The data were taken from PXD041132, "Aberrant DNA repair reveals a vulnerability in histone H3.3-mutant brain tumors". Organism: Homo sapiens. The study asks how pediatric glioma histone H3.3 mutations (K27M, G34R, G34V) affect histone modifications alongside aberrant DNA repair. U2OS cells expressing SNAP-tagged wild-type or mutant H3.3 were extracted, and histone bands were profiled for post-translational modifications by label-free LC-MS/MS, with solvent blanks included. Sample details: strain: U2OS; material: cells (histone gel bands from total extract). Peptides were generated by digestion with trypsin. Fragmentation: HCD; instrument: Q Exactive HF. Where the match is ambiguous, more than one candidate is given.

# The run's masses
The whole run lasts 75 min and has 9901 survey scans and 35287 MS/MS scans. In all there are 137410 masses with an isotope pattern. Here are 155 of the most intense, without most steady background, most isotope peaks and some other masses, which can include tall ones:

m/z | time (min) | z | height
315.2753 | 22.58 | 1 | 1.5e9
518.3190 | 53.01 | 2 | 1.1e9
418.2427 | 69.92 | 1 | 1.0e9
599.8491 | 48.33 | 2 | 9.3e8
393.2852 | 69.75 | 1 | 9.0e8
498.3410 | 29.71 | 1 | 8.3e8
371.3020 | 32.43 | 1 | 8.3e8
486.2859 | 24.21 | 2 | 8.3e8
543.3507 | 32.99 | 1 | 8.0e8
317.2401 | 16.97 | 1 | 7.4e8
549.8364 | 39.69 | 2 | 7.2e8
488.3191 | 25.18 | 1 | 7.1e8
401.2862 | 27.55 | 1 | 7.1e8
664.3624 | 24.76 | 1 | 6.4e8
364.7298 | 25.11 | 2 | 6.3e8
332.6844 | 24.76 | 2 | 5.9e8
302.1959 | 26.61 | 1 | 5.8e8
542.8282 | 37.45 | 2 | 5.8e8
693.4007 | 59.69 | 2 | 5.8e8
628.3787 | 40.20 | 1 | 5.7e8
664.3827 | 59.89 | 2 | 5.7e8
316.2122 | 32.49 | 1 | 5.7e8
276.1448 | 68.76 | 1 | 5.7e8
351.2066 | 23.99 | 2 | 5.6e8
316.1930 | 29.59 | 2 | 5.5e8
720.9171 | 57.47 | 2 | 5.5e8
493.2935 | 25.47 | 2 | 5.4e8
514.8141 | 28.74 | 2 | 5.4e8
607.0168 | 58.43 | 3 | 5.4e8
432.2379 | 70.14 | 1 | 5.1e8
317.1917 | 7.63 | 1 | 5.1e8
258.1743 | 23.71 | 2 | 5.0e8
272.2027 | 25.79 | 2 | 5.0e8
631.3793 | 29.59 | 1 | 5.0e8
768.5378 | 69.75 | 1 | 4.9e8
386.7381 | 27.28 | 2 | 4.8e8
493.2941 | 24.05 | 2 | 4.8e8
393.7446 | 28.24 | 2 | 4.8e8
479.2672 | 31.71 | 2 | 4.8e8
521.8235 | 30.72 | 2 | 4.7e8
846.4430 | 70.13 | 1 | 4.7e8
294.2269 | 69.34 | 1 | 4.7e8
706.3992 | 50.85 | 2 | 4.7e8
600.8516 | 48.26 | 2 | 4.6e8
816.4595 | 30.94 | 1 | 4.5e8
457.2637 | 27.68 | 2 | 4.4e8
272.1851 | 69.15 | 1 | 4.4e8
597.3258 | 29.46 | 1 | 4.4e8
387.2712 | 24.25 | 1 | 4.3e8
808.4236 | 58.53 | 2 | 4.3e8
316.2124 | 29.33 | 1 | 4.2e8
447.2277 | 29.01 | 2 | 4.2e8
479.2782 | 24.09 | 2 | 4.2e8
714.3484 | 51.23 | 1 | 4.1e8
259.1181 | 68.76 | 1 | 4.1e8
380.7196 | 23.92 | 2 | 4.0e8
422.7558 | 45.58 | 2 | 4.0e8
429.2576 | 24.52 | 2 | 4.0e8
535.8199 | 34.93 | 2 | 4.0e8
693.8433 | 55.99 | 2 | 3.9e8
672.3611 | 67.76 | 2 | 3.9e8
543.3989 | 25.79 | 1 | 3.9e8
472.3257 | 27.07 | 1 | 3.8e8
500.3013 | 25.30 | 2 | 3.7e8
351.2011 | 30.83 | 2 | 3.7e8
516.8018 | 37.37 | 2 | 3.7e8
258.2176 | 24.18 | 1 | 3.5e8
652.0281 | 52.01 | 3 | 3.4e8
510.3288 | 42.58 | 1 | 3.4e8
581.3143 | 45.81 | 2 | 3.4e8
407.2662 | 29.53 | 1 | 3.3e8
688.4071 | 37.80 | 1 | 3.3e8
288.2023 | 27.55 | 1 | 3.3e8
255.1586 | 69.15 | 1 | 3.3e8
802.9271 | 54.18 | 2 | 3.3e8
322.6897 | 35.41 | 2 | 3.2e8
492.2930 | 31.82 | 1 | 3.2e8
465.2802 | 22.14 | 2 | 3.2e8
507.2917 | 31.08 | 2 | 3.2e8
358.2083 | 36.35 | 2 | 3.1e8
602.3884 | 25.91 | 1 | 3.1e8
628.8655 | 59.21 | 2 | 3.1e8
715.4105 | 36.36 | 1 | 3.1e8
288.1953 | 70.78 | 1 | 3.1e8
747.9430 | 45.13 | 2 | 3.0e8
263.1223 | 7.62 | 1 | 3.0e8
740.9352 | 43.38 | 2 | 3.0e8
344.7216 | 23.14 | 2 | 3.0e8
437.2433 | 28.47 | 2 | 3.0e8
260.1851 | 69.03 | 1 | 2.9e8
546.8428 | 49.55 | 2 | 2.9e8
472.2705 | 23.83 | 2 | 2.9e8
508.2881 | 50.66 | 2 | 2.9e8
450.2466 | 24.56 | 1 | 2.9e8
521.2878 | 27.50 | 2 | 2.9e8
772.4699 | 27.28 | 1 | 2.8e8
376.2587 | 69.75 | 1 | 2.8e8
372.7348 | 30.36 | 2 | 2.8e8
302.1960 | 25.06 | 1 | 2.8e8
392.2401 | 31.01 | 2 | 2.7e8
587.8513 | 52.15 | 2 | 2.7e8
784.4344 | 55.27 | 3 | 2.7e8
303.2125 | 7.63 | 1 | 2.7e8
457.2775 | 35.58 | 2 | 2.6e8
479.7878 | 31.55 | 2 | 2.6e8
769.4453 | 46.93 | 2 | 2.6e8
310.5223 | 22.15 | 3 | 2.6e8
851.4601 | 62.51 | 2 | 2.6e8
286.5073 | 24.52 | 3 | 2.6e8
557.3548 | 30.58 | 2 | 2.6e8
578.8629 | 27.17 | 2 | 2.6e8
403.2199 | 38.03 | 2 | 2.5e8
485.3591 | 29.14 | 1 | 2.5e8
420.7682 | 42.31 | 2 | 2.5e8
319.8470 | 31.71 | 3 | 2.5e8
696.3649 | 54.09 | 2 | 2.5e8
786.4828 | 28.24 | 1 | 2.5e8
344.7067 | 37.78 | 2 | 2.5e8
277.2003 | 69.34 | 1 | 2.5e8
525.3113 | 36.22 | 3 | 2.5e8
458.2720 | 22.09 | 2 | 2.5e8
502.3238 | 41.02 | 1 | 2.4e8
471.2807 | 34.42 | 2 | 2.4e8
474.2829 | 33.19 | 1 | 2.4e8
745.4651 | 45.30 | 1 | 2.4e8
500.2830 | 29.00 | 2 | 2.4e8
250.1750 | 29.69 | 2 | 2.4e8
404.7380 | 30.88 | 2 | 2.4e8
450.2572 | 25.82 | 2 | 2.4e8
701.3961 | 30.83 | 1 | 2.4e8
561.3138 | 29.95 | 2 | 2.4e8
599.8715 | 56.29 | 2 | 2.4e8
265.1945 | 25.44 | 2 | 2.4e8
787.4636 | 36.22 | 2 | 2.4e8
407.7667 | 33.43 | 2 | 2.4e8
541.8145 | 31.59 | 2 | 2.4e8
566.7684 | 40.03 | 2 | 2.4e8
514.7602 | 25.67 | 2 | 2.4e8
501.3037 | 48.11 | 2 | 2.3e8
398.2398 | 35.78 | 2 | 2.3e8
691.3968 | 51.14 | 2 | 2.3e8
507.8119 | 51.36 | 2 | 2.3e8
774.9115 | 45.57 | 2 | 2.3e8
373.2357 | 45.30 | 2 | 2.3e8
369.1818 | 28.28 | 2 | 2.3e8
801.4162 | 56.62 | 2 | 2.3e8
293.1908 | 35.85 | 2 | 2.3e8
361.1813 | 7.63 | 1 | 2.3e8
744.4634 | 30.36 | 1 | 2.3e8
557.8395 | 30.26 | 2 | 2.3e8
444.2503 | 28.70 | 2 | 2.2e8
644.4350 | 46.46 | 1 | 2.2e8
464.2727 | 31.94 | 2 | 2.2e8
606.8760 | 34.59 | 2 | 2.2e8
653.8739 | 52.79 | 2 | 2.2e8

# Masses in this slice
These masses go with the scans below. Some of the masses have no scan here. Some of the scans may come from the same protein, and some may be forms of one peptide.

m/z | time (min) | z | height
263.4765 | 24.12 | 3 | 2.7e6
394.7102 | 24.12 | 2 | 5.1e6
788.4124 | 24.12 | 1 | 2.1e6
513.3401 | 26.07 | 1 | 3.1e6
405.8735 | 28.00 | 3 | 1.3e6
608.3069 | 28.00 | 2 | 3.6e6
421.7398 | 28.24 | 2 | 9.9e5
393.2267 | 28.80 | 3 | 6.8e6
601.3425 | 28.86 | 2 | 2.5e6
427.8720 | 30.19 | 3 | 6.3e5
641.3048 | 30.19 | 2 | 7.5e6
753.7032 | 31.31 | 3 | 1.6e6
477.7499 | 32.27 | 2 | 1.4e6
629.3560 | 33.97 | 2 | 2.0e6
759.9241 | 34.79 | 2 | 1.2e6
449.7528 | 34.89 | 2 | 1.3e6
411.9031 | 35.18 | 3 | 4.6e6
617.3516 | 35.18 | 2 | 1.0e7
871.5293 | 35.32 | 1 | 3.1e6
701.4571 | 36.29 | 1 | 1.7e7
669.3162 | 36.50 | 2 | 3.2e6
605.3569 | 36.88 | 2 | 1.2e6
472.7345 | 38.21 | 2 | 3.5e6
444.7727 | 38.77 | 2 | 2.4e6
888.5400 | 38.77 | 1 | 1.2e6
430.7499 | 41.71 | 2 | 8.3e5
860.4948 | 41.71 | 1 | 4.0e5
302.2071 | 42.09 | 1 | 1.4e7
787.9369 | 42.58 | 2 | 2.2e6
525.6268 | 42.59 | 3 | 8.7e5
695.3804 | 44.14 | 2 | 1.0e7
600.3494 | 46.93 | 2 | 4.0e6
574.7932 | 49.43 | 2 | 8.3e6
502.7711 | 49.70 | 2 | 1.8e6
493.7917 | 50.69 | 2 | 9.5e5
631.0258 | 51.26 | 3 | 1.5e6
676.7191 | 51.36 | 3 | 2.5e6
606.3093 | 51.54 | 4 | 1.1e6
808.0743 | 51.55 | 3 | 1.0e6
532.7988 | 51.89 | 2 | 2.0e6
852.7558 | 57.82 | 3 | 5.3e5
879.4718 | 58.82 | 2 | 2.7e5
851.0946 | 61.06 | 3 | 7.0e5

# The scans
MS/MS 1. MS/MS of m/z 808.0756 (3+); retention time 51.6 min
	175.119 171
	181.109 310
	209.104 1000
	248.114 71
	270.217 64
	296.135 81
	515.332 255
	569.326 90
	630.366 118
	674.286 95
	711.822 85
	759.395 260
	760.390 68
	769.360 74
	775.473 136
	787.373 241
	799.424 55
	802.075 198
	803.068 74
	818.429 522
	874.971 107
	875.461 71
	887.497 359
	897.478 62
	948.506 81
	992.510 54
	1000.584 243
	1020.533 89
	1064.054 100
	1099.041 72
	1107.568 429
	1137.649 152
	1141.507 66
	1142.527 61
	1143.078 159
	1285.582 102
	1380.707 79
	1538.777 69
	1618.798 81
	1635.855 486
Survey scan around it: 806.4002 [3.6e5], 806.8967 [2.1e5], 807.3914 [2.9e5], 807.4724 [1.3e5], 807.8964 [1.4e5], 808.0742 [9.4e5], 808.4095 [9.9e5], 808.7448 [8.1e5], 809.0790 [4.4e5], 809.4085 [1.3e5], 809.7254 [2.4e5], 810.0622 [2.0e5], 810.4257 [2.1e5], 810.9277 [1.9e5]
Ion assignments:
ion	m/z
y1 +R	175.119
y4 +LNL	515.332
y5 +D	630.366
y6 +E	759.395
y7 +K	887.497
y8 +L	1000.584
y9 +H	1137.649
y9^2+	569.326
y11 +NE	1380.707
y13 +SA	1538.777
y14 +P	1635.855
y14^2+	818.429
y15^2+ +L	874.971
y16^2+ +F	948.506
y18^2+ +GS	1020.533
y19^2+ +S	1064.054
y20^2+ +S	1107.568
y21^2+ +A	1143.078
b2 +HA	209.104
b3 +S	296.135
b7	674.286
b8 +L	787.373
b13	1285.582
b14^2+ +H	711.822
y14-17	1618.798
y20-17^2+	1099.041
b8-18	769.360
a2	181.109
p-18^3+	802.075
Peptide call: HASSGSFLPSANEHLKEDLNLR (0.99)

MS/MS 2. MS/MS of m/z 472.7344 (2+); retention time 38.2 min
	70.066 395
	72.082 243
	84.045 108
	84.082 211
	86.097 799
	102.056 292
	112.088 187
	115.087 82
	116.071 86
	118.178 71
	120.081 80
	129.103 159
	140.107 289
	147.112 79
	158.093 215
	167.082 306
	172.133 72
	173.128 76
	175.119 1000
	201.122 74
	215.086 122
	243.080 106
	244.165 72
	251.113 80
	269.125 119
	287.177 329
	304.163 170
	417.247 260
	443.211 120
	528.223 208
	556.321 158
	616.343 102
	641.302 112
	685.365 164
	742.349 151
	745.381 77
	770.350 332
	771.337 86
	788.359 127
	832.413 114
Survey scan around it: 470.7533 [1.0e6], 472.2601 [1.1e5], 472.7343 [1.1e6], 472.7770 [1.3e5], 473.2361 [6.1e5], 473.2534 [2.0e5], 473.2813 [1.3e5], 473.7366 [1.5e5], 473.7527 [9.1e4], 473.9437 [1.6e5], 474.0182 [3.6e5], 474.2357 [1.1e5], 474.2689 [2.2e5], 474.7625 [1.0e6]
Ion assignments:
ion	m/z
y1 +R	175.119
y2 +E	304.163
y3 +L	417.247
y4^2+ +R	287.177
b2 +(pyro)-QM	243.080
b4 +ER	528.223
b5 +L	641.302
b6 +E	770.350
y1-17	158.093
y4-17	556.321
y5-17	685.365
a1	84.045
a2	215.086
L/I immonium	86.097
E immonium	102.056
R-17 immonium	112.088
Peptide call: (pyro)-QMERLER (0.98)

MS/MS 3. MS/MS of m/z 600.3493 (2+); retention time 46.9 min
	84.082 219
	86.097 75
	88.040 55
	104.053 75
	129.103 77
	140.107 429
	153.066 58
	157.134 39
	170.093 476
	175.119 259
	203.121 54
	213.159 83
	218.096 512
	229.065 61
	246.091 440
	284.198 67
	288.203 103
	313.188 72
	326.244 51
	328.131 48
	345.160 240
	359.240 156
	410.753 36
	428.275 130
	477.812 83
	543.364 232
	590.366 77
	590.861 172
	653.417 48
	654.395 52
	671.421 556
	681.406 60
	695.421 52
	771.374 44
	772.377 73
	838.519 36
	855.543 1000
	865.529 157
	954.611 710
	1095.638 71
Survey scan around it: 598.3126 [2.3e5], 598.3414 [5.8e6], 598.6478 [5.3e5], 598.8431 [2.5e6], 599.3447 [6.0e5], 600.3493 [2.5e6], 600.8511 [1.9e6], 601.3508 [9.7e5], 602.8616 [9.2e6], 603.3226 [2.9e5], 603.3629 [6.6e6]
Ion assignments:
ion	m/z
y1 +R	175.119
y2 +L	288.203
y3 +A	359.240
y4 +K(prop)	543.364
y5 +Q	671.421
y6 +K(prop)	855.543
y6^2+	428.275
y7 +V	954.611
y7^2+	477.812
b2 +NM	246.091
b3 +V	345.160
y5-17	654.395
y6-17	838.519
b2-17	229.065
b3-17	328.131
a2	218.096
int. VK(prop)	284.198
int. K(prop)Q	313.188
L/I immonium	86.097
M immonium	104.053
Peptide call: NMVK(prop)QK(prop)ALR (0.90)

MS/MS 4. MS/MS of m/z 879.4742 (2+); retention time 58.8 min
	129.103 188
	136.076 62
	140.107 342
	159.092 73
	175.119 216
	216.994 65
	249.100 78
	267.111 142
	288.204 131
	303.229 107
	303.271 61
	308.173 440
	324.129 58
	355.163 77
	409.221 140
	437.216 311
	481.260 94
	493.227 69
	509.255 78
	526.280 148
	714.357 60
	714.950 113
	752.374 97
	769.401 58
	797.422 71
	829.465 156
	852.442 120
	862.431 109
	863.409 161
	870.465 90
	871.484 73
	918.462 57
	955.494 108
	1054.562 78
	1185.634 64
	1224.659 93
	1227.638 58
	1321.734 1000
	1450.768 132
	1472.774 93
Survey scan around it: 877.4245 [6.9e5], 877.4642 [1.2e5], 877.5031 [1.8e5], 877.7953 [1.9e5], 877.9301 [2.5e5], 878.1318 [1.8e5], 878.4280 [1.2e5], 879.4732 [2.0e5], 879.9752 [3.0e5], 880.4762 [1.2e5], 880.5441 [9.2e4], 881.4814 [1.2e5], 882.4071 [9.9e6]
Ion assignments:
ion	m/z
y1 +R	175.119
y5	714.357
y7 +QL	955.494
y8 +V	1054.562
y10 +GL	1224.659
y11 +P	1321.734
y12 +E	1450.768
b3 +LGH	308.173
b4 +E	437.216
a4	409.221
p-18^2+	870.465
int. HE-18	249.100
int. HE	267.111
int. GHE	324.129
Y immonium	136.076
Peptide call: LGHEPGLVQLVNYYR (0.99)

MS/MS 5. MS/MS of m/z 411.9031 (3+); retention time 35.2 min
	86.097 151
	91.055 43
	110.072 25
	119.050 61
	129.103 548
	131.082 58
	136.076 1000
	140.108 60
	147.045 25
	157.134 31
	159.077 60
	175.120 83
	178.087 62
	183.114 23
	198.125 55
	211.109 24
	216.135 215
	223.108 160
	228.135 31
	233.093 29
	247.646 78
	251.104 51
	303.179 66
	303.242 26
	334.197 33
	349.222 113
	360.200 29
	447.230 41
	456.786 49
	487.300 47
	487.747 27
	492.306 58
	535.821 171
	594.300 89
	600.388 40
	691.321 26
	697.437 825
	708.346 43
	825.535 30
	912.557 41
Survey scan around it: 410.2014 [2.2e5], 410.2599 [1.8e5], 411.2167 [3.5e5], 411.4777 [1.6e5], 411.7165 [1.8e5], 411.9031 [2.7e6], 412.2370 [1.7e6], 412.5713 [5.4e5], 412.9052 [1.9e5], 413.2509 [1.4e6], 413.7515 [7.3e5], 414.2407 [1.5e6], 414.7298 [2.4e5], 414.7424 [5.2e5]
Ion assignments:
ion	m/z
y1 +R	175.120
y3 +GA	303.179
y4 +K(prop)	487.300
y5 +L	600.388
y6 +P	697.437
y6^2+	349.222
y7 +K	825.535
y8 +S	912.557
y8^2+	456.786
y9^2+ +A	492.306
y10^2+ +S	535.821
b2 +YS	251.104
b2-18	233.093
a2	223.108
int. SA-28	131.082
int. SA	159.077
int. SK-18	198.125
int. SK	216.135
L/I immonium	86.097
Y immonium	136.076
Peptide call: YSASKPLK(prop)GAR (0.90)

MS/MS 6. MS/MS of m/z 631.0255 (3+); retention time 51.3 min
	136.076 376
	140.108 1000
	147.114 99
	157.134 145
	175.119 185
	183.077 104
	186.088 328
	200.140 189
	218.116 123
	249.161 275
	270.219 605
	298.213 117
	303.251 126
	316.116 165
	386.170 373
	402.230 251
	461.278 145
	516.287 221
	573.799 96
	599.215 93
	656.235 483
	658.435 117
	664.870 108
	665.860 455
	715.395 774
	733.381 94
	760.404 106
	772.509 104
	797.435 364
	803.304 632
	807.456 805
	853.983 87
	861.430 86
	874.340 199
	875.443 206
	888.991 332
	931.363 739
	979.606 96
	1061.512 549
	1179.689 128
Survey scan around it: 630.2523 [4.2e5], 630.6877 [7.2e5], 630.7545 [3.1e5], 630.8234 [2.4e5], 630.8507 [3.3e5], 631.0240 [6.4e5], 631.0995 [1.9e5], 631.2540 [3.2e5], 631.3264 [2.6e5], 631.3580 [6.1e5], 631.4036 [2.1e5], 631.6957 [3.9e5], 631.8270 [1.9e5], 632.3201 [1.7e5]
Ion assignments:
ion	m/z
y1 +K	147.114
y6	658.435
y9 +AHL	979.606
y11 +AE	1179.689
y15^2+	797.435
y16^2+ +L	853.983
b2 +K(prop)L	298.213
a1	157.134
a2	270.219
Peptide call: K(prop)LDEAVAEAHLGKLNVK (0.40)

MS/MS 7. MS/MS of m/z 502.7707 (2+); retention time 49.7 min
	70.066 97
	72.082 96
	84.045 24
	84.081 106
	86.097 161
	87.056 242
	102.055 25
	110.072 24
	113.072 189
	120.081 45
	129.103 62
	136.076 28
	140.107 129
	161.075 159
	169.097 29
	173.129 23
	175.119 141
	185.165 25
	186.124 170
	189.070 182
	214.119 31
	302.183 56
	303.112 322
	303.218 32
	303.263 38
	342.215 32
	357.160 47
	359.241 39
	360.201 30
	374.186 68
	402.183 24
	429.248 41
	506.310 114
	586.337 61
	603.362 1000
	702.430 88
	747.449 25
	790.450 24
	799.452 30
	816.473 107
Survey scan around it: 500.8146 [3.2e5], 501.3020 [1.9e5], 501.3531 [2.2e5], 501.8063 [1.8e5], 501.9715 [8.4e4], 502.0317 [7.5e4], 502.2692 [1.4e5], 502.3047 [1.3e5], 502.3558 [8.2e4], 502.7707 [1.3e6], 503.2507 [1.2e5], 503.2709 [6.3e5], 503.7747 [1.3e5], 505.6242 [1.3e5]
Ion assignments:
ion	m/z
y1 +R	175.119
y2 +K(prop)	359.241
y3 +F	506.310
y4 +P	603.362
y4^2+	302.183
y5 +V	702.430
y6 +N	816.473
b2 +GM	189.070
b3 +N	303.112
b4 +V	402.183
y2-17	342.215
y4-17	586.337
y6-17	799.452
a2	161.075
a4	374.186
int. NV-28	186.124
int. NV	214.119
int. PFK(prop)	429.248
P immonium	70.066
V immonium	72.082
N immonium	87.056
F immonium	120.081
Peptide call: GMNVPFK(prop)R (0.90)

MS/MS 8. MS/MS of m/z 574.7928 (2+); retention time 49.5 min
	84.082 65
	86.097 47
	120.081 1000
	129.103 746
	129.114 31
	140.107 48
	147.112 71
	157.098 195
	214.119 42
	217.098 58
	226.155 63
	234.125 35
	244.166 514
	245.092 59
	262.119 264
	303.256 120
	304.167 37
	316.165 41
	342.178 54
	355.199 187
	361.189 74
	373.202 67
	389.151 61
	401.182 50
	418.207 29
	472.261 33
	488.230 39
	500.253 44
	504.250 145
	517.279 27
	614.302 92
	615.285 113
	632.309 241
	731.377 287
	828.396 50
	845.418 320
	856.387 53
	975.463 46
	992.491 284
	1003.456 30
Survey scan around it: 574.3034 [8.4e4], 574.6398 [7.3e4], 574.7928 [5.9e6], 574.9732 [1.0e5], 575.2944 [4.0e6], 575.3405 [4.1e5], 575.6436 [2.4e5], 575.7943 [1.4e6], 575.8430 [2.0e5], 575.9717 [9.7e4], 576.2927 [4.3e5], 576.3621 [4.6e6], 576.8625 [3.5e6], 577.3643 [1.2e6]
Ion assignments:
ion	m/z
y1 +K	147.112
y2 +P	244.166
y4 +ME	504.250
y5 +Q	632.309
y6 +V	731.377
y7 +N	845.418
y8 +F	992.491
b2 +GV	157.098
b3 +F	304.167
b4 +N	418.207
b5 +V	517.279
y2-18	226.155
y3-18	355.199
y5-18	614.302
y5-17	615.285
y7-17	828.396
y8-17	975.463
y8-17^2+	488.230
b4-17	401.182
b5-17	500.253
a2	129.103
int. NV	214.119
int. FN-28	234.125
int. FN	262.119
int. NVQ	342.178
int. VFN	361.189
int. QME	389.151
K-17 immonium	84.082
F immonium	120.081
Peptide call: GVFNVQMEPK (0.99)

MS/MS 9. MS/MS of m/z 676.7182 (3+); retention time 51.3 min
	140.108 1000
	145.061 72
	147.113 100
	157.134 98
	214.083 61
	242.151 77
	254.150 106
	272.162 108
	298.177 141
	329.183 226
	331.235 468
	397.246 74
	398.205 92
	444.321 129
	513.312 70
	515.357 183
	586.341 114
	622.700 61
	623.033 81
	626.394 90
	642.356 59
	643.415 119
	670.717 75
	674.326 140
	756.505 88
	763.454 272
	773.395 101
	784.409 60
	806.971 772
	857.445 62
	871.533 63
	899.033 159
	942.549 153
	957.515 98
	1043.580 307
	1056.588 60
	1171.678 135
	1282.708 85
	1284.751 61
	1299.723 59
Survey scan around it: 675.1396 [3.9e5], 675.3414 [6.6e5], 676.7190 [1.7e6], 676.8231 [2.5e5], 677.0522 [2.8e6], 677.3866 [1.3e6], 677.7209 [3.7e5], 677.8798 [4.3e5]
Ion assignments: no assignments
Peptide call: no peptide assigned

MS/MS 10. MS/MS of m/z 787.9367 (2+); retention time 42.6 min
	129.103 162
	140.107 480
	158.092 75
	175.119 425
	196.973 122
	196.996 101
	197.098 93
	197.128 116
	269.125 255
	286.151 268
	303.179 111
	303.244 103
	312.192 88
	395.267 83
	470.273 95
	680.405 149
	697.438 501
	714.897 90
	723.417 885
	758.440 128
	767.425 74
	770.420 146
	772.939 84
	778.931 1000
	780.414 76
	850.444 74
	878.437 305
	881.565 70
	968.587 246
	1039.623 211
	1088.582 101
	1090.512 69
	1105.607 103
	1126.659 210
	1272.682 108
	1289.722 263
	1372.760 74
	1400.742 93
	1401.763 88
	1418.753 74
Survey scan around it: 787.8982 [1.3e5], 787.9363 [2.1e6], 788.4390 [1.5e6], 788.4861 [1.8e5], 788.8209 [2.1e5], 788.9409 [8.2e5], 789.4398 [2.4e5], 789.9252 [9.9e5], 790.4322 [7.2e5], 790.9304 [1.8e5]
Against scan 5, this peptide measures about 341.17 Da heavier. Recurring here: scan 5's y1, y3 and y6.
Ion assignments:
ion	m/z
y1 +R	175.119
y3 +GA	303.179
y6 +PLK(prop)	697.438
y7 +K(prop)	881.565
y8 +S	968.587
y9 +A	1039.623
y10 +S	1126.659
y11 +Y	1289.722
y12^2+ +R	723.417
b2 +ER	286.151
b7	878.437
b9 +PL	1088.582
b10 +K(prop)	1272.682
b12 +GA	1400.742
y1-17	158.092
y4-17	470.273
y6-17	680.405
y12-17^2+	714.897
b2-17	269.125
a7	850.444
a12	1372.760
p-18^2+	778.931
int. K(prop)PL	395.267
Peptide call: ERYSASK(prop)PLK(prop)GAR (0.90)

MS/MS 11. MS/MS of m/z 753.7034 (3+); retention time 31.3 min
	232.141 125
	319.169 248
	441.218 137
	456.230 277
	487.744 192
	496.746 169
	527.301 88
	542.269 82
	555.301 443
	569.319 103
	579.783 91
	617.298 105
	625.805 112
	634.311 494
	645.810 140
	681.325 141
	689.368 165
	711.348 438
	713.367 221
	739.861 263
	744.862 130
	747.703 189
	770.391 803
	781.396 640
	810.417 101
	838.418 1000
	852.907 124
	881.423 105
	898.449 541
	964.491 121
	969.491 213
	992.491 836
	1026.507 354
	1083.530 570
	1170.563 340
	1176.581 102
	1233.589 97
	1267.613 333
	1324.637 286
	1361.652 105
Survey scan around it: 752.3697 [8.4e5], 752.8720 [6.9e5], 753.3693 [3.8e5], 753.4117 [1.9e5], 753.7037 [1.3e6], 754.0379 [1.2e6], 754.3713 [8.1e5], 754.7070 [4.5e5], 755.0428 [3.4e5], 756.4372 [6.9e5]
Ion assignments:
ion	m/z
y2 +GR	232.141
y3 +S	319.169
y4 +H	456.230
y5 +I	569.319
y7 +GS	713.367
y8 +G	770.391
y9 +Q	898.449
y10 +A	969.491
y11 +G	1026.507
y12 +G	1083.530
y12^2+	542.269
y13 +S	1170.563
y14 +P	1267.613
y14^2+	634.311
y15 +G	1324.637
y16^2+ +P	711.348
y17^2+ +G	739.861
y19^2+ +PE	852.907
b7	555.301
b9 +PE	781.396
b10 +G	838.418
b12 +PG	992.491
b12^2+	496.746
b14 +PS	1176.581
b15 +G	1233.589
b15^2+	617.298
b16^2+ +G	645.810
b17 +A	1361.652
b17^2+	681.325
y9-17	881.423
y9-17^2+	441.218
y14-17^2+	625.805
b12-18^2+	487.744
b14-18^2+	579.783
a7	527.301
a10	810.417
a12	964.491
p-18^3+	747.703
Peptide call: AGAGR(me)GAPEGPGPSGGAQGGSIHSGR (0.80)

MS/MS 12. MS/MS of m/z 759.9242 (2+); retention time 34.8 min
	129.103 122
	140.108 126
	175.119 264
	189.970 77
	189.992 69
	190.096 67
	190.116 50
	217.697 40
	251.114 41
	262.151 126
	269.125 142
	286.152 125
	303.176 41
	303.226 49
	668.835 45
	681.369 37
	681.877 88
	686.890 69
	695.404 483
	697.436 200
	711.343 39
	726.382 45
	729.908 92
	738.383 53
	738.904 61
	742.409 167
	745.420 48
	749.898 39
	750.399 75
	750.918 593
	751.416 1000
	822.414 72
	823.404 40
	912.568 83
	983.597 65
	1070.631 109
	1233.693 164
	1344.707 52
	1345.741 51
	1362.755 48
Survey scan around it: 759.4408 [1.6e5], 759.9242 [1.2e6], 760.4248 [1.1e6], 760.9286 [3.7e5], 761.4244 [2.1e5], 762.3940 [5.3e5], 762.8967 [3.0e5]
Relative to scan 10, this peptide measures about 56.02 Da lighter. Recurring here: that scan's b2, y1, y3 and y6. Moved by the same mass: that scan's b7 to 822.414, b12 to 1344.707, y8 to 912.568, y9 to 983.597, y10 to 1070.631.
Ion assignments:
ion	m/z
y1 +R	175.119
y3 +GA	303.176
y6 +PLK(prop)	697.436
y8 +SK	912.568
y9 +A	983.597
y10 +S	1070.631
y11 +Y	1233.693
y12^2+ +R	695.404
b2 +ER	286.152
b7	822.414
b12	1344.707
y12-17^2+	686.890
b2-17	269.125
p-18^2+	750.918
p-17^2+	751.416
Peptide call: ERYSASKPLK(prop)GAR (0.90)

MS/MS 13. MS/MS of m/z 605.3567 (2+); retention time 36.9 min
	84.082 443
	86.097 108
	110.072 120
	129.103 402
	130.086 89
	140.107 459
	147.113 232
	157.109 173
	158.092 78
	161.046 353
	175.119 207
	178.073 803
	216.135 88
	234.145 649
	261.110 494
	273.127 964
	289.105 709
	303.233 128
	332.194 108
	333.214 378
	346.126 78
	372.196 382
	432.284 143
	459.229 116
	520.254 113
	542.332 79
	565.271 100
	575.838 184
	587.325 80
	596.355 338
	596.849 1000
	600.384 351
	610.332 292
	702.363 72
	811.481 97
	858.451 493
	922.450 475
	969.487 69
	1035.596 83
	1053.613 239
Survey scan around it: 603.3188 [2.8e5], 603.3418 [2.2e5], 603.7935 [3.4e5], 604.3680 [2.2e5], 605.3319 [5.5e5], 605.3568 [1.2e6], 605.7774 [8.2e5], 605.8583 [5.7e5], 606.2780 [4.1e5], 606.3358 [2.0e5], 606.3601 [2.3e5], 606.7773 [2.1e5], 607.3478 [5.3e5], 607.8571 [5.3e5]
Ion assignments:
ion	m/z
y1 +R	175.119
y4 +K(prop)K(prop)G	600.384
y8	1053.613
b5	610.332
b8 +K(prop)K(prop)G	1035.596
y1-18	157.109
y1-17	158.092
p-18^2+	596.355
p-17^2+	596.849
L/I immonium	86.097
Peptide call: RPQIDK(prop)K(prop)GR (0.40)

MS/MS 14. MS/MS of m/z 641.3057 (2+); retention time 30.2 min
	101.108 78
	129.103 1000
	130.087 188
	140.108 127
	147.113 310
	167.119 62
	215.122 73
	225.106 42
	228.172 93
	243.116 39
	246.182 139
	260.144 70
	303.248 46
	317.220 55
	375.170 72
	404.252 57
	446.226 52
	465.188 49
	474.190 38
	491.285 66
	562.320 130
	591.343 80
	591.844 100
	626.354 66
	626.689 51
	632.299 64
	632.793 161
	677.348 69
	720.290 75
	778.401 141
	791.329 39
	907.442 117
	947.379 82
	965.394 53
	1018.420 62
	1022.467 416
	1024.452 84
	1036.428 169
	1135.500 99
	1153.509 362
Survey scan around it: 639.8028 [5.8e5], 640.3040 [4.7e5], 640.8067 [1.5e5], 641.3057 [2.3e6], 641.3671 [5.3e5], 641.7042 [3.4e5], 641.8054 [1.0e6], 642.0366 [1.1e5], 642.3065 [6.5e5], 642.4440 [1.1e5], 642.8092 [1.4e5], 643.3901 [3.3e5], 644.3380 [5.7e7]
Ion assignments:
ion	m/z
y1 +K	147.113
y2 +V	246.182
y3 +A	317.220
y4 +S	404.252
y5 +S	491.285
y6 +A	562.320
y7 +D	677.348
y8 +T	778.401
y9 +E	907.442
y10 +D	1022.467
y11 +M	1153.509
b2 +KM	260.144
b3 +D	375.170
b6 +ETD	720.290
b7 +A	791.329
b9 +SS	965.394
b10 +A	1036.428
b11 +V	1135.500
y1-18	129.103
y1-17	130.087
y2-18	228.172
b2-17	243.116
b9-18	947.379
b9-18^2+	474.190
b10-18	1018.420
a1	101.108
p-18^2+	632.299
p-17^2+	632.793
Peptide call: KMDETDASSAVK (0.99)

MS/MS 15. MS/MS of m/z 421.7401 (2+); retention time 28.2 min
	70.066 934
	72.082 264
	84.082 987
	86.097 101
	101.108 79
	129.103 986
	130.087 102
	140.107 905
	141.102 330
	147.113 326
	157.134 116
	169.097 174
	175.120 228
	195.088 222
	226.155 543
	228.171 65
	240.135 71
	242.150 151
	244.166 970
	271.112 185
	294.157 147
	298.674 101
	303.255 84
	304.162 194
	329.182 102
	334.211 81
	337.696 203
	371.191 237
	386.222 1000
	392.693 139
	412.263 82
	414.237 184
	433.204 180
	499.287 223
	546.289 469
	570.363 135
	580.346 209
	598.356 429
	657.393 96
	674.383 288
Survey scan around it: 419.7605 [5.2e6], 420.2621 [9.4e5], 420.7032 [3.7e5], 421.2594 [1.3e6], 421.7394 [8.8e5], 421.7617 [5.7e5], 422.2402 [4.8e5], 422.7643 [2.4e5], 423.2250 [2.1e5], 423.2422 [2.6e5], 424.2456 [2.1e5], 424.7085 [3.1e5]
Ion assignments:
ion	m/z
y1 +R	175.120
y2 +E	304.162
y3 +E	433.204
y4 +L	546.289
y5 +K	674.383
y5^2+	337.696
y6^2+ +P	386.222
b2 +AP	169.097
y5-17^2+	329.182
a2	141.102
P immonium	70.066
K-17 immonium	84.082
L/I immonium	86.097
K immonium	101.108
Peptide call: APKLEER (0.99)

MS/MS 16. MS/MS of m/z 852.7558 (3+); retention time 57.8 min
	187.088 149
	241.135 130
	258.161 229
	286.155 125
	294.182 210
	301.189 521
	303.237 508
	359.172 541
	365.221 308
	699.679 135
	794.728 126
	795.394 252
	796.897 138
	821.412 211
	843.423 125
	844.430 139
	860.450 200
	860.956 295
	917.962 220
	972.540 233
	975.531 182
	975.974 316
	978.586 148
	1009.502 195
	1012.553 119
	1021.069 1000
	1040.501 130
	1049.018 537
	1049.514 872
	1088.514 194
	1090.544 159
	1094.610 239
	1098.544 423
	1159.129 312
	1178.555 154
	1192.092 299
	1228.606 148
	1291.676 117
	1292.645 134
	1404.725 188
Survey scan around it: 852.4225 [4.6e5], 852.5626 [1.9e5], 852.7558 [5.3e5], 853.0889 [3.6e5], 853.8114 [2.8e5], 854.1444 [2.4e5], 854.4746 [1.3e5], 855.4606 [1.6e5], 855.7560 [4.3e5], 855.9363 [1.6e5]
Ion assignments:
ion	m/z
y2 +FK	294.182
y3 +A	365.221
y10	1088.514
y14^2+	860.450
y15^2+ +D	917.962
y17^2+ +FD	1049.018
y18^2+ +V	1098.544
y19^3+ +W	794.728
b3 +TAW	359.172
y17-17^2+	1040.501
b10-18	1292.645
y14^2+ 13C	860.956
y17^2+ 13C	1049.514
Peptide call: TAWVFDDK(prop)YKRPGYGAYDAFK via the M+2 peak (0.20); TAWVFDDKYK(prop)RPGYGAYDAFK via the M+2 peak (0.20)

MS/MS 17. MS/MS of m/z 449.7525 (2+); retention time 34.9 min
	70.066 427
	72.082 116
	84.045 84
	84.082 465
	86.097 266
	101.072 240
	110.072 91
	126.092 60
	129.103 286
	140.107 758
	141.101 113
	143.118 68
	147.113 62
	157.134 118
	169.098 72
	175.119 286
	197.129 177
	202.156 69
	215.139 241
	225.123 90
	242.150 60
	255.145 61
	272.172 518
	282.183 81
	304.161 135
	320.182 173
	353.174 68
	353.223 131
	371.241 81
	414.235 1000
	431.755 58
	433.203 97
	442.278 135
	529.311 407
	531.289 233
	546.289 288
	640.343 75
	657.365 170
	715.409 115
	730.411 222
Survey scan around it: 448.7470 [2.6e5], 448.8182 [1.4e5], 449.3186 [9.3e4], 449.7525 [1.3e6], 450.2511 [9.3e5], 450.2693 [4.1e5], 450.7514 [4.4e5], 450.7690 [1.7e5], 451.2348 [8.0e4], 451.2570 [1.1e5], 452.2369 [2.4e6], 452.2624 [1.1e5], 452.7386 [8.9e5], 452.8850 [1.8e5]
Compared with scan 15, this peptide measures about 56.02 Da heavier. Recurring here: scan 15's b2, y1, y2, y3 and y4. Moved by the same mass, divided by the ion's charge: scan 15's y5 to 730.411, y6^2+ to 414.235.
Ion assignments:
ion	m/z
y1 +R	175.119
y2 +E	304.161
y3 +E	433.203
y4 +L	546.289
y5 +K(prop)	730.411
y6^2+ +P	414.235
b2 +AP	169.098
b3 +K(prop)	353.223
a2	141.101
P immonium	70.066
E-18 immonium	84.045
L/I immonium	86.097
Peptide call: APK(prop)LEER (0.90)

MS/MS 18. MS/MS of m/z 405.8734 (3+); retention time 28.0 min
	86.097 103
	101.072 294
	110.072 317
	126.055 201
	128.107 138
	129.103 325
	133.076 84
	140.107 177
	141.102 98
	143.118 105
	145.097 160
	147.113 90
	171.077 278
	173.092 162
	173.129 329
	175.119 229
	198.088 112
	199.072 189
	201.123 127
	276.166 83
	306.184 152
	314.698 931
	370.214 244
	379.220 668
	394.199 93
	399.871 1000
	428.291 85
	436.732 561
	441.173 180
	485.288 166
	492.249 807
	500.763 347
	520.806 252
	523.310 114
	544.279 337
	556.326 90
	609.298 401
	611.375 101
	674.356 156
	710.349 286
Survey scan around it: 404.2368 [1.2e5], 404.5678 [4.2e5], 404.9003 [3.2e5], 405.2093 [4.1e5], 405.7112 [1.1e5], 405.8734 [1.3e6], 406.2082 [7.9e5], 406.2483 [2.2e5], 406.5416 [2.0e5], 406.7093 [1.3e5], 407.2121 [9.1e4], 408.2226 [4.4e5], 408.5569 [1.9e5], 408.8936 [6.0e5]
Ion assignments:
ion	m/z
y1 +R	175.119
y5^2+	314.698
y6^2+ +E	379.220
y7^2+ +D	436.732
y8^2+ +Q	500.763
y9^2+ +S	544.279
y5-17^2+	306.184
y6-18^2+	370.214
y8-17^2+	492.249
b2-18	198.088
b2-17	199.072
b4-18	441.173
a1	101.072
p-18^3+	399.871
L/I immonium	86.097
Peptide call: QSQDEPLRSR (0.99)

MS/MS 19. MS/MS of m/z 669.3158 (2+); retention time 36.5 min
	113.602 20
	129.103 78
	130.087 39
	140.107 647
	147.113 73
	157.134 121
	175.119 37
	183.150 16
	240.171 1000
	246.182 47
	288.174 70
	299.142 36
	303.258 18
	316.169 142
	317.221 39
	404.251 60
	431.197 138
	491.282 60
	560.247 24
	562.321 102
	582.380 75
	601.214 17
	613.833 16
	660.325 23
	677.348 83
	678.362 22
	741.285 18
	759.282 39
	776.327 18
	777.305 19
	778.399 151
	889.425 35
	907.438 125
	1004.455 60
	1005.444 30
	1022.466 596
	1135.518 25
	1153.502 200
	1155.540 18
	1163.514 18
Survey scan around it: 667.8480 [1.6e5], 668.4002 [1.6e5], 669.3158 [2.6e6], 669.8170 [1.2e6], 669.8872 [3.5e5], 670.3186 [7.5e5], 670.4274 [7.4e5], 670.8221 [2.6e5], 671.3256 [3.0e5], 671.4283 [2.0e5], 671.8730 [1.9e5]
Relative to scan 14, the neutral mass is about 56.02 Da heavier. Recurring here: scan 14's y4, y5, y6, y7, y8, y9, y10 and y11. Shifted by that mass: that scan's b2 to 316.169, b3 to 431.197.
Ion assignments:
ion	m/z
y1 +K	147.113
y2 +V	246.182
y3 +A	317.221
y4 +S	404.251
y5 +S	491.282
y6 +A	562.321
y7 +D	677.348
y8 +T	778.399
y9 +E	907.438
y10 +D	1022.466
y11 +M	1153.502
b2 +K(prop)M	316.169
b3 +D	431.197
y1-18	129.103
y1-17	130.087
y7-17	660.325
y9-18	889.425
y10-18	1004.455
y10-17	1005.444
b2-17	299.142
b6-17	759.282
a1	157.134
a2	288.174
Peptide call: K(prop)MDETDASSAVK (0.90)

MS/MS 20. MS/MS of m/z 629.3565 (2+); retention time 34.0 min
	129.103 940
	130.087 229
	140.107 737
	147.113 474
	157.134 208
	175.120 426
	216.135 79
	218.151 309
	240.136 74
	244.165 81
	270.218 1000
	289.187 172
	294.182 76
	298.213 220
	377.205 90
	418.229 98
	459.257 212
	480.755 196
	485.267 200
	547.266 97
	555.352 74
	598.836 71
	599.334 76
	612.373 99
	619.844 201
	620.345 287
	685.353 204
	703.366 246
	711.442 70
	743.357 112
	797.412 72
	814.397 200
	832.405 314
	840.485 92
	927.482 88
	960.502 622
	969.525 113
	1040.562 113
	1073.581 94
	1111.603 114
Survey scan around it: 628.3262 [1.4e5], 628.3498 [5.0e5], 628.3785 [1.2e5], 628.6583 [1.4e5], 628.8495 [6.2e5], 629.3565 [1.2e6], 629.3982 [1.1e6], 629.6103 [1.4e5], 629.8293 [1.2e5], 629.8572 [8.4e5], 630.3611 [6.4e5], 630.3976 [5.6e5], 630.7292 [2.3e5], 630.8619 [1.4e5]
Ion assignments: no assignments
Peptide call: no reliable match

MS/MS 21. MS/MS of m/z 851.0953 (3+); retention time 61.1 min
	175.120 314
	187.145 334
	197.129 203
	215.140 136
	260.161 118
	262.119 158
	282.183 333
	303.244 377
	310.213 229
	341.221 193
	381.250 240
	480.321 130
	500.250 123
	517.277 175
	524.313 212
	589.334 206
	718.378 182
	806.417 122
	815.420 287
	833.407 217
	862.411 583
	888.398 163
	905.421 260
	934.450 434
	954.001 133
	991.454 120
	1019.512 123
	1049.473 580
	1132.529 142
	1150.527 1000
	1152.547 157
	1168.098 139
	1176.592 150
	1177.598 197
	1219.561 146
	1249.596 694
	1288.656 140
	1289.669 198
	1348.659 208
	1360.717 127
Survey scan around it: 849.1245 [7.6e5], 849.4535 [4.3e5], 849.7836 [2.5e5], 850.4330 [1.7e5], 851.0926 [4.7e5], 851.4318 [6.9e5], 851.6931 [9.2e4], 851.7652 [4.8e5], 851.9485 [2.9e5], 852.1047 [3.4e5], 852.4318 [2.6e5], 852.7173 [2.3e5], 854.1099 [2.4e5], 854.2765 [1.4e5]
Ion assignments:
ion	m/z
y1 +R	175.120
y5	589.334
y6 +E	718.378
y7 +D	833.407
y8 +T	934.450
y9 +D	1049.473
y10 +T	1150.527
y11 +V	1249.596
y12 +V	1348.659
y14^2+ +PK(prop)	815.420
b5	517.277
y10-18	1132.529
y14-18^2+	806.417
b5-17	500.250
int. FN	262.119
int. PK(prop)	282.183
int. PK(prop)V	381.250
int. PK(prop)VV	480.321
Peptide call: GVFNVQM(ox)EPK(prop)VVTDTDETELAR via the M+1 peak (0.85)

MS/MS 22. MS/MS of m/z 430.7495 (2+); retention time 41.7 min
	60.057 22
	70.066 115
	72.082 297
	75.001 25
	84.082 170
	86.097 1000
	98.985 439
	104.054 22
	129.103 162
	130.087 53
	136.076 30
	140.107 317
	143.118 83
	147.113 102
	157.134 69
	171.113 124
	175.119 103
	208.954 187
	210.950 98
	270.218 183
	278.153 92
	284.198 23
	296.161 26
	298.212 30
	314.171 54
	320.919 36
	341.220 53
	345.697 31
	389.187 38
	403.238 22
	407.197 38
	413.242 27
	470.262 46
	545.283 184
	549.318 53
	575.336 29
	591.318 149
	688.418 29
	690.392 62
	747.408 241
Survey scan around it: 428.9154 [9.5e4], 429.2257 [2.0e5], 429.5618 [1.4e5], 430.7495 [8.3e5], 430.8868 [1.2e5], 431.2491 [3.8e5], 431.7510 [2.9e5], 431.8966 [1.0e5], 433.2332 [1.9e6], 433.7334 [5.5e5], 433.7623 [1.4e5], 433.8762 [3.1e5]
Ion assignments:
ion	m/z
y1 +K	147.113
y2 +M	278.153
y3 +E	407.197
y4 +K(prop)	591.318
y4^2+	296.161
y5 +V	690.392
y5^2+	345.697
y6 +G	747.408
b2 +LG	171.113
y1-18	129.103
y1-17	130.087
y3-18	389.187
a2	143.118
int. VK(prop)	284.198
int. K(prop)E	314.171
int. GVK(prop)	341.220
int. VK(prop)E	413.242
int. GVK(prop)E	470.262
V immonium	72.082
K-17 immonium	84.082
L/I immonium	86.097
M immonium	104.054
Peptide call: LGVK(prop)EMK (0.90)

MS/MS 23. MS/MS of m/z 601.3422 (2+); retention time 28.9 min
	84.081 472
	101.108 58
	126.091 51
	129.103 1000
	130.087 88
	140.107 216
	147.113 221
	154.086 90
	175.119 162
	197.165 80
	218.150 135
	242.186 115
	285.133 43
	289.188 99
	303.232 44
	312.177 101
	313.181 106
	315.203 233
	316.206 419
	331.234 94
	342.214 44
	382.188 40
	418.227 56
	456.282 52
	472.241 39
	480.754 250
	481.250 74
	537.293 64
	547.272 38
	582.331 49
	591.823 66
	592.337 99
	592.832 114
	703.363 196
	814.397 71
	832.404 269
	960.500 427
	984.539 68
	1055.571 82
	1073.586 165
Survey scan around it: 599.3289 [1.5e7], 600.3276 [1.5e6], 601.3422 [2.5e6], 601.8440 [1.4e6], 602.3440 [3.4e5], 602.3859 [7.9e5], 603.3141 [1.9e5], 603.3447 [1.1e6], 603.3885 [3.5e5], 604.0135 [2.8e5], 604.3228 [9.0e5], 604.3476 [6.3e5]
Ion assignments:
ion	m/z
y1 +K	147.113
y2 +A	218.150
y3 +A	289.188
y4 +E	418.227
y5 +E	547.272
y7 +GV	703.363
y8 +E	832.404
y9 +K	960.500
y9^2+	480.754
y10 +I	1073.586
y10^2+	537.293
b2 +KI	242.186
b9	984.539
b10 +A	1055.571
y1-18	129.103
y1-17	130.087
y8-18	814.397
y9-17^2+	472.241
a1	101.108
p-18^2+	592.337
p-17^2+	592.832
K-17 immonium	84.081
Peptide call: KIKEGVEEAAK (0.99)

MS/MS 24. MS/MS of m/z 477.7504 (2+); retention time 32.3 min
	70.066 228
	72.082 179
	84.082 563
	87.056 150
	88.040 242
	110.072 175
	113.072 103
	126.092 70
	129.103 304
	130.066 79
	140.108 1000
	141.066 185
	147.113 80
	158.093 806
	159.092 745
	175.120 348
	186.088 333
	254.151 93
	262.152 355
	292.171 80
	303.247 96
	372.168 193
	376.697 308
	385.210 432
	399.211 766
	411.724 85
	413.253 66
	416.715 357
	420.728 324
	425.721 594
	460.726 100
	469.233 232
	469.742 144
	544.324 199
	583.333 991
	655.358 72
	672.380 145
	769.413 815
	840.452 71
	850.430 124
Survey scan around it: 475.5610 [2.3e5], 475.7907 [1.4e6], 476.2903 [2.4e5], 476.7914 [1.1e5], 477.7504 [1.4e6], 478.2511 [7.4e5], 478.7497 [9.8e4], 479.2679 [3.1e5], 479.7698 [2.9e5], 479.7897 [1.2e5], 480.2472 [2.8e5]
Ion assignments:
ion	m/z
y1 +R	175.120
y2 +S	262.152
y3 +H	399.211
y4 +K(prop)	583.333
y4^2+	292.171
y5 +W	769.413
y5^2+	385.210
y6 +A	840.452
y6^2+	420.728
b2 +NA	186.088
b3 +W	372.168
y5-17^2+	376.697
y6-18^2+	411.724
a1	87.056
a2	158.093
p-17^2+	469.233
H immonium	110.072
W immonium	159.092
Peptide call: NAWK(prop)HSR (0.90)

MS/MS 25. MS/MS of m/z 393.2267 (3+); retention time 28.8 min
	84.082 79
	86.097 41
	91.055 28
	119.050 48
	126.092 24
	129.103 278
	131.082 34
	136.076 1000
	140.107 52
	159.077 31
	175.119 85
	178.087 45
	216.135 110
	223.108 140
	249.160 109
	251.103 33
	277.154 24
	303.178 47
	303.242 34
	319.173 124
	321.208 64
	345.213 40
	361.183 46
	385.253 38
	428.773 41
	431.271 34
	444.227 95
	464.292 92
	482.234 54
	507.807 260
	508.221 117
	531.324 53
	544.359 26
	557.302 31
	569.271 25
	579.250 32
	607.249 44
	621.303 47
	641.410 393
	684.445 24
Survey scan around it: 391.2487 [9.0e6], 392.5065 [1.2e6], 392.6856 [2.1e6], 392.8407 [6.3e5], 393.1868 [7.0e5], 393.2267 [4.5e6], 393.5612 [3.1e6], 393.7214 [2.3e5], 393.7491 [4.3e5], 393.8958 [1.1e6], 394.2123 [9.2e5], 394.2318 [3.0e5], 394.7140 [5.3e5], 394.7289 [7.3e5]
Compared with scan 5, this peptide measures about 56.03 Da lighter. Shared peaks include scan 5's b2, y1 and y3. Shifted by that mass, divided by the ion's charge: scan 5's y4 to 431.271, y5 to 544.359, y6 to 641.410, y6^2+ to 321.208, y8^2+ to 428.773.
Ion assignments:
ion	m/z
y1 +R	175.119
y3 +GA	303.178
y4 +K	431.271
y5 +L	544.359
y6 +P	641.410
y6^2+	321.208
y7^2+ +K	385.253
y8^2+ +S	428.773
y9^2+ +A	464.292
y10^2+ +S	507.807
b2 +YS	251.103
a2	223.108
int. SA-28	131.082
int. SA	159.077
int. SK	216.135
K-17 immonium	84.082
L/I immonium	86.097
Y immonium	136.076
Peptide call: YSASKPLKGAR (0.99)

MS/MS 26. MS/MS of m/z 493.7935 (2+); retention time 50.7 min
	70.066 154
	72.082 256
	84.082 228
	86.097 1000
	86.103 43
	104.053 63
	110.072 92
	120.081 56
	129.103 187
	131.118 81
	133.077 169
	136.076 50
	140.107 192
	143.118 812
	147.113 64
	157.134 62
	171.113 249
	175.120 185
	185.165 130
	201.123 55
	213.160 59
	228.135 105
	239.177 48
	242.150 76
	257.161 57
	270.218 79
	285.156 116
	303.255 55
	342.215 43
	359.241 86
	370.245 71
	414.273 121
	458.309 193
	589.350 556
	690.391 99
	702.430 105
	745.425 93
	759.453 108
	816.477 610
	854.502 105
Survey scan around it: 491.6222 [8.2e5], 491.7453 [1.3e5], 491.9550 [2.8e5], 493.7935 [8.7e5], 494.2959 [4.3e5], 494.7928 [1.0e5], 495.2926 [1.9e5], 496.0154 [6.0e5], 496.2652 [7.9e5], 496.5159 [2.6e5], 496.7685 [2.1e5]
Ion assignments:
ion	m/z
y1 +R	175.120
y2 +K(prop)	359.241
y3 +V	458.309
y4 +M	589.350
y5 +I	702.430
y6 +G	759.453
y7 +G	816.477
b2 +GL	171.113
b3 +G	228.135
b4 +G	285.156
y2-17	342.215
a2	143.118
a4	257.161
V immonium	72.082
L/I immonium	86.097
M immonium	104.053
Peptide call: GLGGIMVK(prop)R (0.90)

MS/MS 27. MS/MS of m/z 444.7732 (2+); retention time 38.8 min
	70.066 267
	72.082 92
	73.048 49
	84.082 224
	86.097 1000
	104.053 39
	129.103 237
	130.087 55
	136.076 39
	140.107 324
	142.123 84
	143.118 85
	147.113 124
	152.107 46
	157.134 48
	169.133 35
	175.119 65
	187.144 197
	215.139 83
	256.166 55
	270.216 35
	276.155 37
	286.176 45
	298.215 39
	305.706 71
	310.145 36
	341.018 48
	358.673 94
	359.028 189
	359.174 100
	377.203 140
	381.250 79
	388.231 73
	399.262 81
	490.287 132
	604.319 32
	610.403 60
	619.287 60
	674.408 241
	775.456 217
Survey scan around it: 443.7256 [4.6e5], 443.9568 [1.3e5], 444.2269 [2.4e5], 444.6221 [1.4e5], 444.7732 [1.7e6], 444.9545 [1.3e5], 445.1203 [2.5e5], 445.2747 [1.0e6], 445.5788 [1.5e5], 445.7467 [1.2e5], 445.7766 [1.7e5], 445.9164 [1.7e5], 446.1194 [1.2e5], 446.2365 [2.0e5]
Ion assignments:
ion	m/z
y1 +K	147.113
y2 +E	276.155
y3 +T	377.203
y4 +L	490.287
y5 +K(prop)	674.408
y6 +T	775.456
y6^2+	388.231
b2 +LT	215.139
b3 +K(prop)	399.262
y1-18	129.103
y1-17	130.087
b3-18	381.250
a2	187.144
int. K(prop)L-28	270.216
int. TK(prop)	286.176
int. K(prop)L	298.215
K-17 immonium	84.082
L/I immonium	86.097
Peptide call: LTK(prop)LTEK (0.90)

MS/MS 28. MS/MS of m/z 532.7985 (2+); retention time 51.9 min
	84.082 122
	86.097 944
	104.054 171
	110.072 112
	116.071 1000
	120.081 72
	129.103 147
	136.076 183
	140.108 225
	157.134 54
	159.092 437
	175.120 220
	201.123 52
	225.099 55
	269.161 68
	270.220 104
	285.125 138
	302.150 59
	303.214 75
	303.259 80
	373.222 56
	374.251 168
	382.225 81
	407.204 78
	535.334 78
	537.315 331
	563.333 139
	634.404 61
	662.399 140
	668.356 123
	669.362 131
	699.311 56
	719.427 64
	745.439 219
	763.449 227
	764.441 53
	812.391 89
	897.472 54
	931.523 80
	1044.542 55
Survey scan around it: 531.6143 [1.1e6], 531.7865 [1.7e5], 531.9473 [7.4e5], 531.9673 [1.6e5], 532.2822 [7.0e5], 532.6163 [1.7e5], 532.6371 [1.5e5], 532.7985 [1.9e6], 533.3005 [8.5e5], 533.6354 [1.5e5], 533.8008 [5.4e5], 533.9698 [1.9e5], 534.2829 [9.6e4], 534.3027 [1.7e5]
Ion assignments:
ion	m/z
y1 +P	116.071
y2 +W	302.150
b4	563.333
b5 +V	662.399
b6 +T	763.449
b6^2+	382.225
b6-18	745.439
b6-18^2+	373.222
b7-18	931.523
a1	157.134
a2	270.220
a4	535.334
a5	634.404
int. VT	201.123
L/I immonium	86.097
H immonium	110.072
W immonium	159.092
Peptide call: K(prop)IQHVTWP (0.55); (prop)-KIQHVTWP (0.05)

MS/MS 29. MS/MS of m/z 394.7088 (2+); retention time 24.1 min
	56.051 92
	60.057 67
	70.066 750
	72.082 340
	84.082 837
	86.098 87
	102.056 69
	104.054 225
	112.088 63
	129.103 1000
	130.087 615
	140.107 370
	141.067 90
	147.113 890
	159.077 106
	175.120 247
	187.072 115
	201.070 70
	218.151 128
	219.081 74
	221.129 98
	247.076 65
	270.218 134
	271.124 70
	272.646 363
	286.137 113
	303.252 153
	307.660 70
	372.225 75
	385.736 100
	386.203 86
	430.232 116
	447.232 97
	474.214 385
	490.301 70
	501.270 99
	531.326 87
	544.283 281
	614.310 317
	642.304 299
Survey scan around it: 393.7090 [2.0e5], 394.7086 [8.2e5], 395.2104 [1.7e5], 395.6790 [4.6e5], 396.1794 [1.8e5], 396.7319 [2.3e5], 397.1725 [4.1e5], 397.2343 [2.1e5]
Ion assignments:
ion	m/z
y1 +K	147.113
y2 +A	218.151
y4 +GP	372.225
y5 +E	501.270
b4	474.214
b5^2+ +P	286.137
b6 +A	642.304
y1-18	129.103
y1-17	130.087
b2-17	271.124
a6	614.310
P immonium	70.066
K-17 immonium	84.082
E immonium	102.056
M immonium	104.054
R-17 immonium	112.088
Peptide call: MREGPAK (0.99)

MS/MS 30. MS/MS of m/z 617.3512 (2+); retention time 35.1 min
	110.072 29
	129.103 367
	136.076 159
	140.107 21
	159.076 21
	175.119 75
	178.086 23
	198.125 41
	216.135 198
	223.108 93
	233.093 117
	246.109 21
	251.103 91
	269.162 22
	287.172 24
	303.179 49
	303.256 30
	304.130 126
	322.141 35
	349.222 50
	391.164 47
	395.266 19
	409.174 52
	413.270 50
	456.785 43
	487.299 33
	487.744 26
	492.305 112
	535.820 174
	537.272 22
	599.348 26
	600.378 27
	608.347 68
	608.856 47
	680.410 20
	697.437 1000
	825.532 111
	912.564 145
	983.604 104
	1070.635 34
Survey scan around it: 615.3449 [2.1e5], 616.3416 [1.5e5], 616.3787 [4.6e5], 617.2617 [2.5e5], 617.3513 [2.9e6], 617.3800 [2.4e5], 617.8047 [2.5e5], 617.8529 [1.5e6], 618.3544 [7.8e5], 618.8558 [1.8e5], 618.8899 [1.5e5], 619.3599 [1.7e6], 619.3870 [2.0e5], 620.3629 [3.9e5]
The same neutral mass as scan 5, in a different charge state and at about the same time. Recurring here: that scan's y4, y6, y6^2+, y7, y8, y8^2+, y9^2+ and y10^2+.
Ion assignments:
ion	m/z
y1 +R	175.119
y3 +GA	303.179
y4 +K(prop)	487.299
y6 +PL	697.437
y6^2+	349.222
y7 +K	825.532
y7^2+	413.270
y8 +S	912.564
y8^2+	456.785
y9 +A	983.604
y9^2+	492.305
y10 +S	1070.635
y10^2+	535.820
b2 +YS	251.103
b3 +A	322.141
b4 +S	409.174
b5 +K	537.272
y6-17	680.410
b2-18	233.093
b3-18	304.130
b4-18	391.164
a2	223.108
p-18^2+	608.347
int. SA	159.076
int. SK-18	198.125
int. SK	216.135
int. SAS	246.109
int. ASK-18	269.162
int. ASK	287.172
int. PLK(prop)	395.266
Y immonium	136.076
Peptide call: YSASKPLK(prop)GAR (0.90)

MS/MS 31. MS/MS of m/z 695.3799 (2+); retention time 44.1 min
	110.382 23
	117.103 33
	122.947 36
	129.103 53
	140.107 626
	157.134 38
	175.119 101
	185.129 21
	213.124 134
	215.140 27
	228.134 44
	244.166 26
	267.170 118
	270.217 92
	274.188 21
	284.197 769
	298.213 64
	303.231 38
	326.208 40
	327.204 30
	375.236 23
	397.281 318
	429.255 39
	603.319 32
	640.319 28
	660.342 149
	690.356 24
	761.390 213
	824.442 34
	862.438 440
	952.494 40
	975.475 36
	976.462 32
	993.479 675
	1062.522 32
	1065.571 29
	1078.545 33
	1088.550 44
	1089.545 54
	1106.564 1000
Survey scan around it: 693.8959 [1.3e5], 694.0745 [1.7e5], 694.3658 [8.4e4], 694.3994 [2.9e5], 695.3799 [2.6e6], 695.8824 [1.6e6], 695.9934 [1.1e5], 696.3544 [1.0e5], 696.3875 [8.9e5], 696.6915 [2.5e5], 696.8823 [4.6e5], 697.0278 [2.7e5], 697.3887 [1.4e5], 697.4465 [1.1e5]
Ion assignments:
ion	m/z
y1 +R	175.119
y2 +V	274.188
y3 +T	375.236
y5 +NN	603.319
y6 +G	660.342
y7 +T	761.390
y8 +T	862.438
y9 +M	993.479
y10 +L	1106.564
b2 +VK(prop)	284.197
b3 +L	397.281
y9-18	975.475
y10-18	1088.550
y10-17	1089.545
b2-17	267.170
int. K(prop)L-28	270.217
int. K(prop)L	298.213
int. K(prop)LM	429.255
Peptide call: VK(prop)LMTTGNNTVR (0.90)

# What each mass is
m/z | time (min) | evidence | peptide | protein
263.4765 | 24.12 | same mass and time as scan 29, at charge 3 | MREGPAK | CHMP5
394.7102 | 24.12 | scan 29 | MREGPAK | CHMP5
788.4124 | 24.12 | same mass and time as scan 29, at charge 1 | MREGPAK | CHMP5
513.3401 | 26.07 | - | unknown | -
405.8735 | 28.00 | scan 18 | QSQDEPLRSR | TARDBP
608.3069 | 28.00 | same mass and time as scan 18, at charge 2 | QSQDEPLRSR | TARDBP
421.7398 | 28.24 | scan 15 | APKLEER | GLRX3
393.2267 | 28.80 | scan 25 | YSASKPLKGAR | AHCY
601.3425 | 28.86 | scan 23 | KIKEGVEEAAK | TIMM44
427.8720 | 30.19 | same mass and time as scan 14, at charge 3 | KMDETDASSAVK | TARDBP
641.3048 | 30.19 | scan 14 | KMDETDASSAVK | TARDBP
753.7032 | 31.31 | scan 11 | AGAGR(me)GAPEGPGPSGGAQGGSIHSGR (uncertain) | SRXN1, if the peptide is right
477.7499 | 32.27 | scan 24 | NAWK(prop)HSR | MRTO4
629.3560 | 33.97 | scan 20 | unknown | -
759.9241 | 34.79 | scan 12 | ERYSASKPLK(prop)GAR | AHCY
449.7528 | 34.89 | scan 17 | APK(prop)LEER | GLRX3
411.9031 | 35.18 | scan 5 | YSASKPLK(prop)GAR | AHCY
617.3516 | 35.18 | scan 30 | YSASKPLK(prop)GAR | AHCY
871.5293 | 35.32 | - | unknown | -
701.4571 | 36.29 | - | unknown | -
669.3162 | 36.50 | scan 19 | K(prop)MDETDASSAVK | TARDBP
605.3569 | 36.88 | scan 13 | RPQIDK(prop)K(prop)GR (only a guess) | TMX2, if the peptide is right
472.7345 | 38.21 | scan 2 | (pyro)-QMERLER | EIF2S1
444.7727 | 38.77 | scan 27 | LTK(prop)LTEK | AHCY
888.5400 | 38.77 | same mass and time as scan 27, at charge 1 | LTK(prop)LTEK | AHCY
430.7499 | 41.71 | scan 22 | LGVK(prop)EMK | CHMP5
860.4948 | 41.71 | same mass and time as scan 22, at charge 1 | LGVK(prop)EMK | CHMP5
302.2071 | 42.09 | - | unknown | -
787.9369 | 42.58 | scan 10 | ERYSASK(prop)PLK(prop)GAR | AHCY
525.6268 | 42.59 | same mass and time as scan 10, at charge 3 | ERYSASK(prop)PLK(prop)GAR | AHCY
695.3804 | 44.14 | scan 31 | VK(prop)LMTTGNNTVR | UBE2Z
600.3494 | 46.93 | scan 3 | NMVK(prop)QK(prop)ALR | CHMP5
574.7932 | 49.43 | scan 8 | GVFNVQMEPK | EIF2S1
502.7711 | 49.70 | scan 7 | GMNVPFK(prop)R | LAMTOR4
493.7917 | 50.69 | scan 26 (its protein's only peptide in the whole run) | GLGGIMVK(prop)R | MTA2 (rests on one peptide)
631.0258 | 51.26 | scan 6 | K(prop)LDEAVAEAHLGKLNVK (only a guess) | AHCY, if the peptide is right
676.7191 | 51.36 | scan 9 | unknown | -
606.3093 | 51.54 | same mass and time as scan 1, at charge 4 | HASSGSFLPSANEHLKEDLNLR | GLRX3
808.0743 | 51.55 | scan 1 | HASSGSFLPSANEHLKEDLNLR | GLRX3
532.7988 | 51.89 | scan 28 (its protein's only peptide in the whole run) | K(prop)IQHVTWP (uncertain) | C2orf49, if the peptide is right (rests on one peptide)
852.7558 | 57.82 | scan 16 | TAWVFDDK(prop)YKRPGYGAYDAFK via the M+2 peak (only a guess) | EIF2S1, if the peptide is right
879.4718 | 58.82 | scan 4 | LGHEPGLVQLVNYYR | TTL
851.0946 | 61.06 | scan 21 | GVFNVQM(ox)EPK(prop)VVTDTDETELAR via the M+1 peak | EIF2S1

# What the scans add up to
- Scans 1, 15 and 17: 2 peptides of Glutaredoxin-3 (GLRX3, O76003). These scans cover residues 115-136 and 232-238 of its 335 residues.
- Scans 2, 8 and 21: 3 peptides of Eukaryotic translation initiation factor 2 subunit 1 (EIF2S1, P05198). These scans cover residues 267-295 of its 315 residues. Scan 16 may belong here too.
- Scans 3, 22 and 29: 3 peptides of Charged multivesicular body protein 5 (CHMP5, Q9NZZ3). These scans cover residues 52-67 and 111-117 of its 219 residues.
- Scans 5, 10, 12, 25, 27 and 30: 3 peptides of Adenosylhomocysteinase (AHCY, P23526). These scans cover residues 37-49 and 406-412 of its 432 residues. Scan 6 may belong here too.
- Scans 14, 18 and 19: 2 peptides of TAR DNA-binding protein 43 (TARDBP, Q13148). These scans cover residues 84-95 and 182-191 of its 414 residues.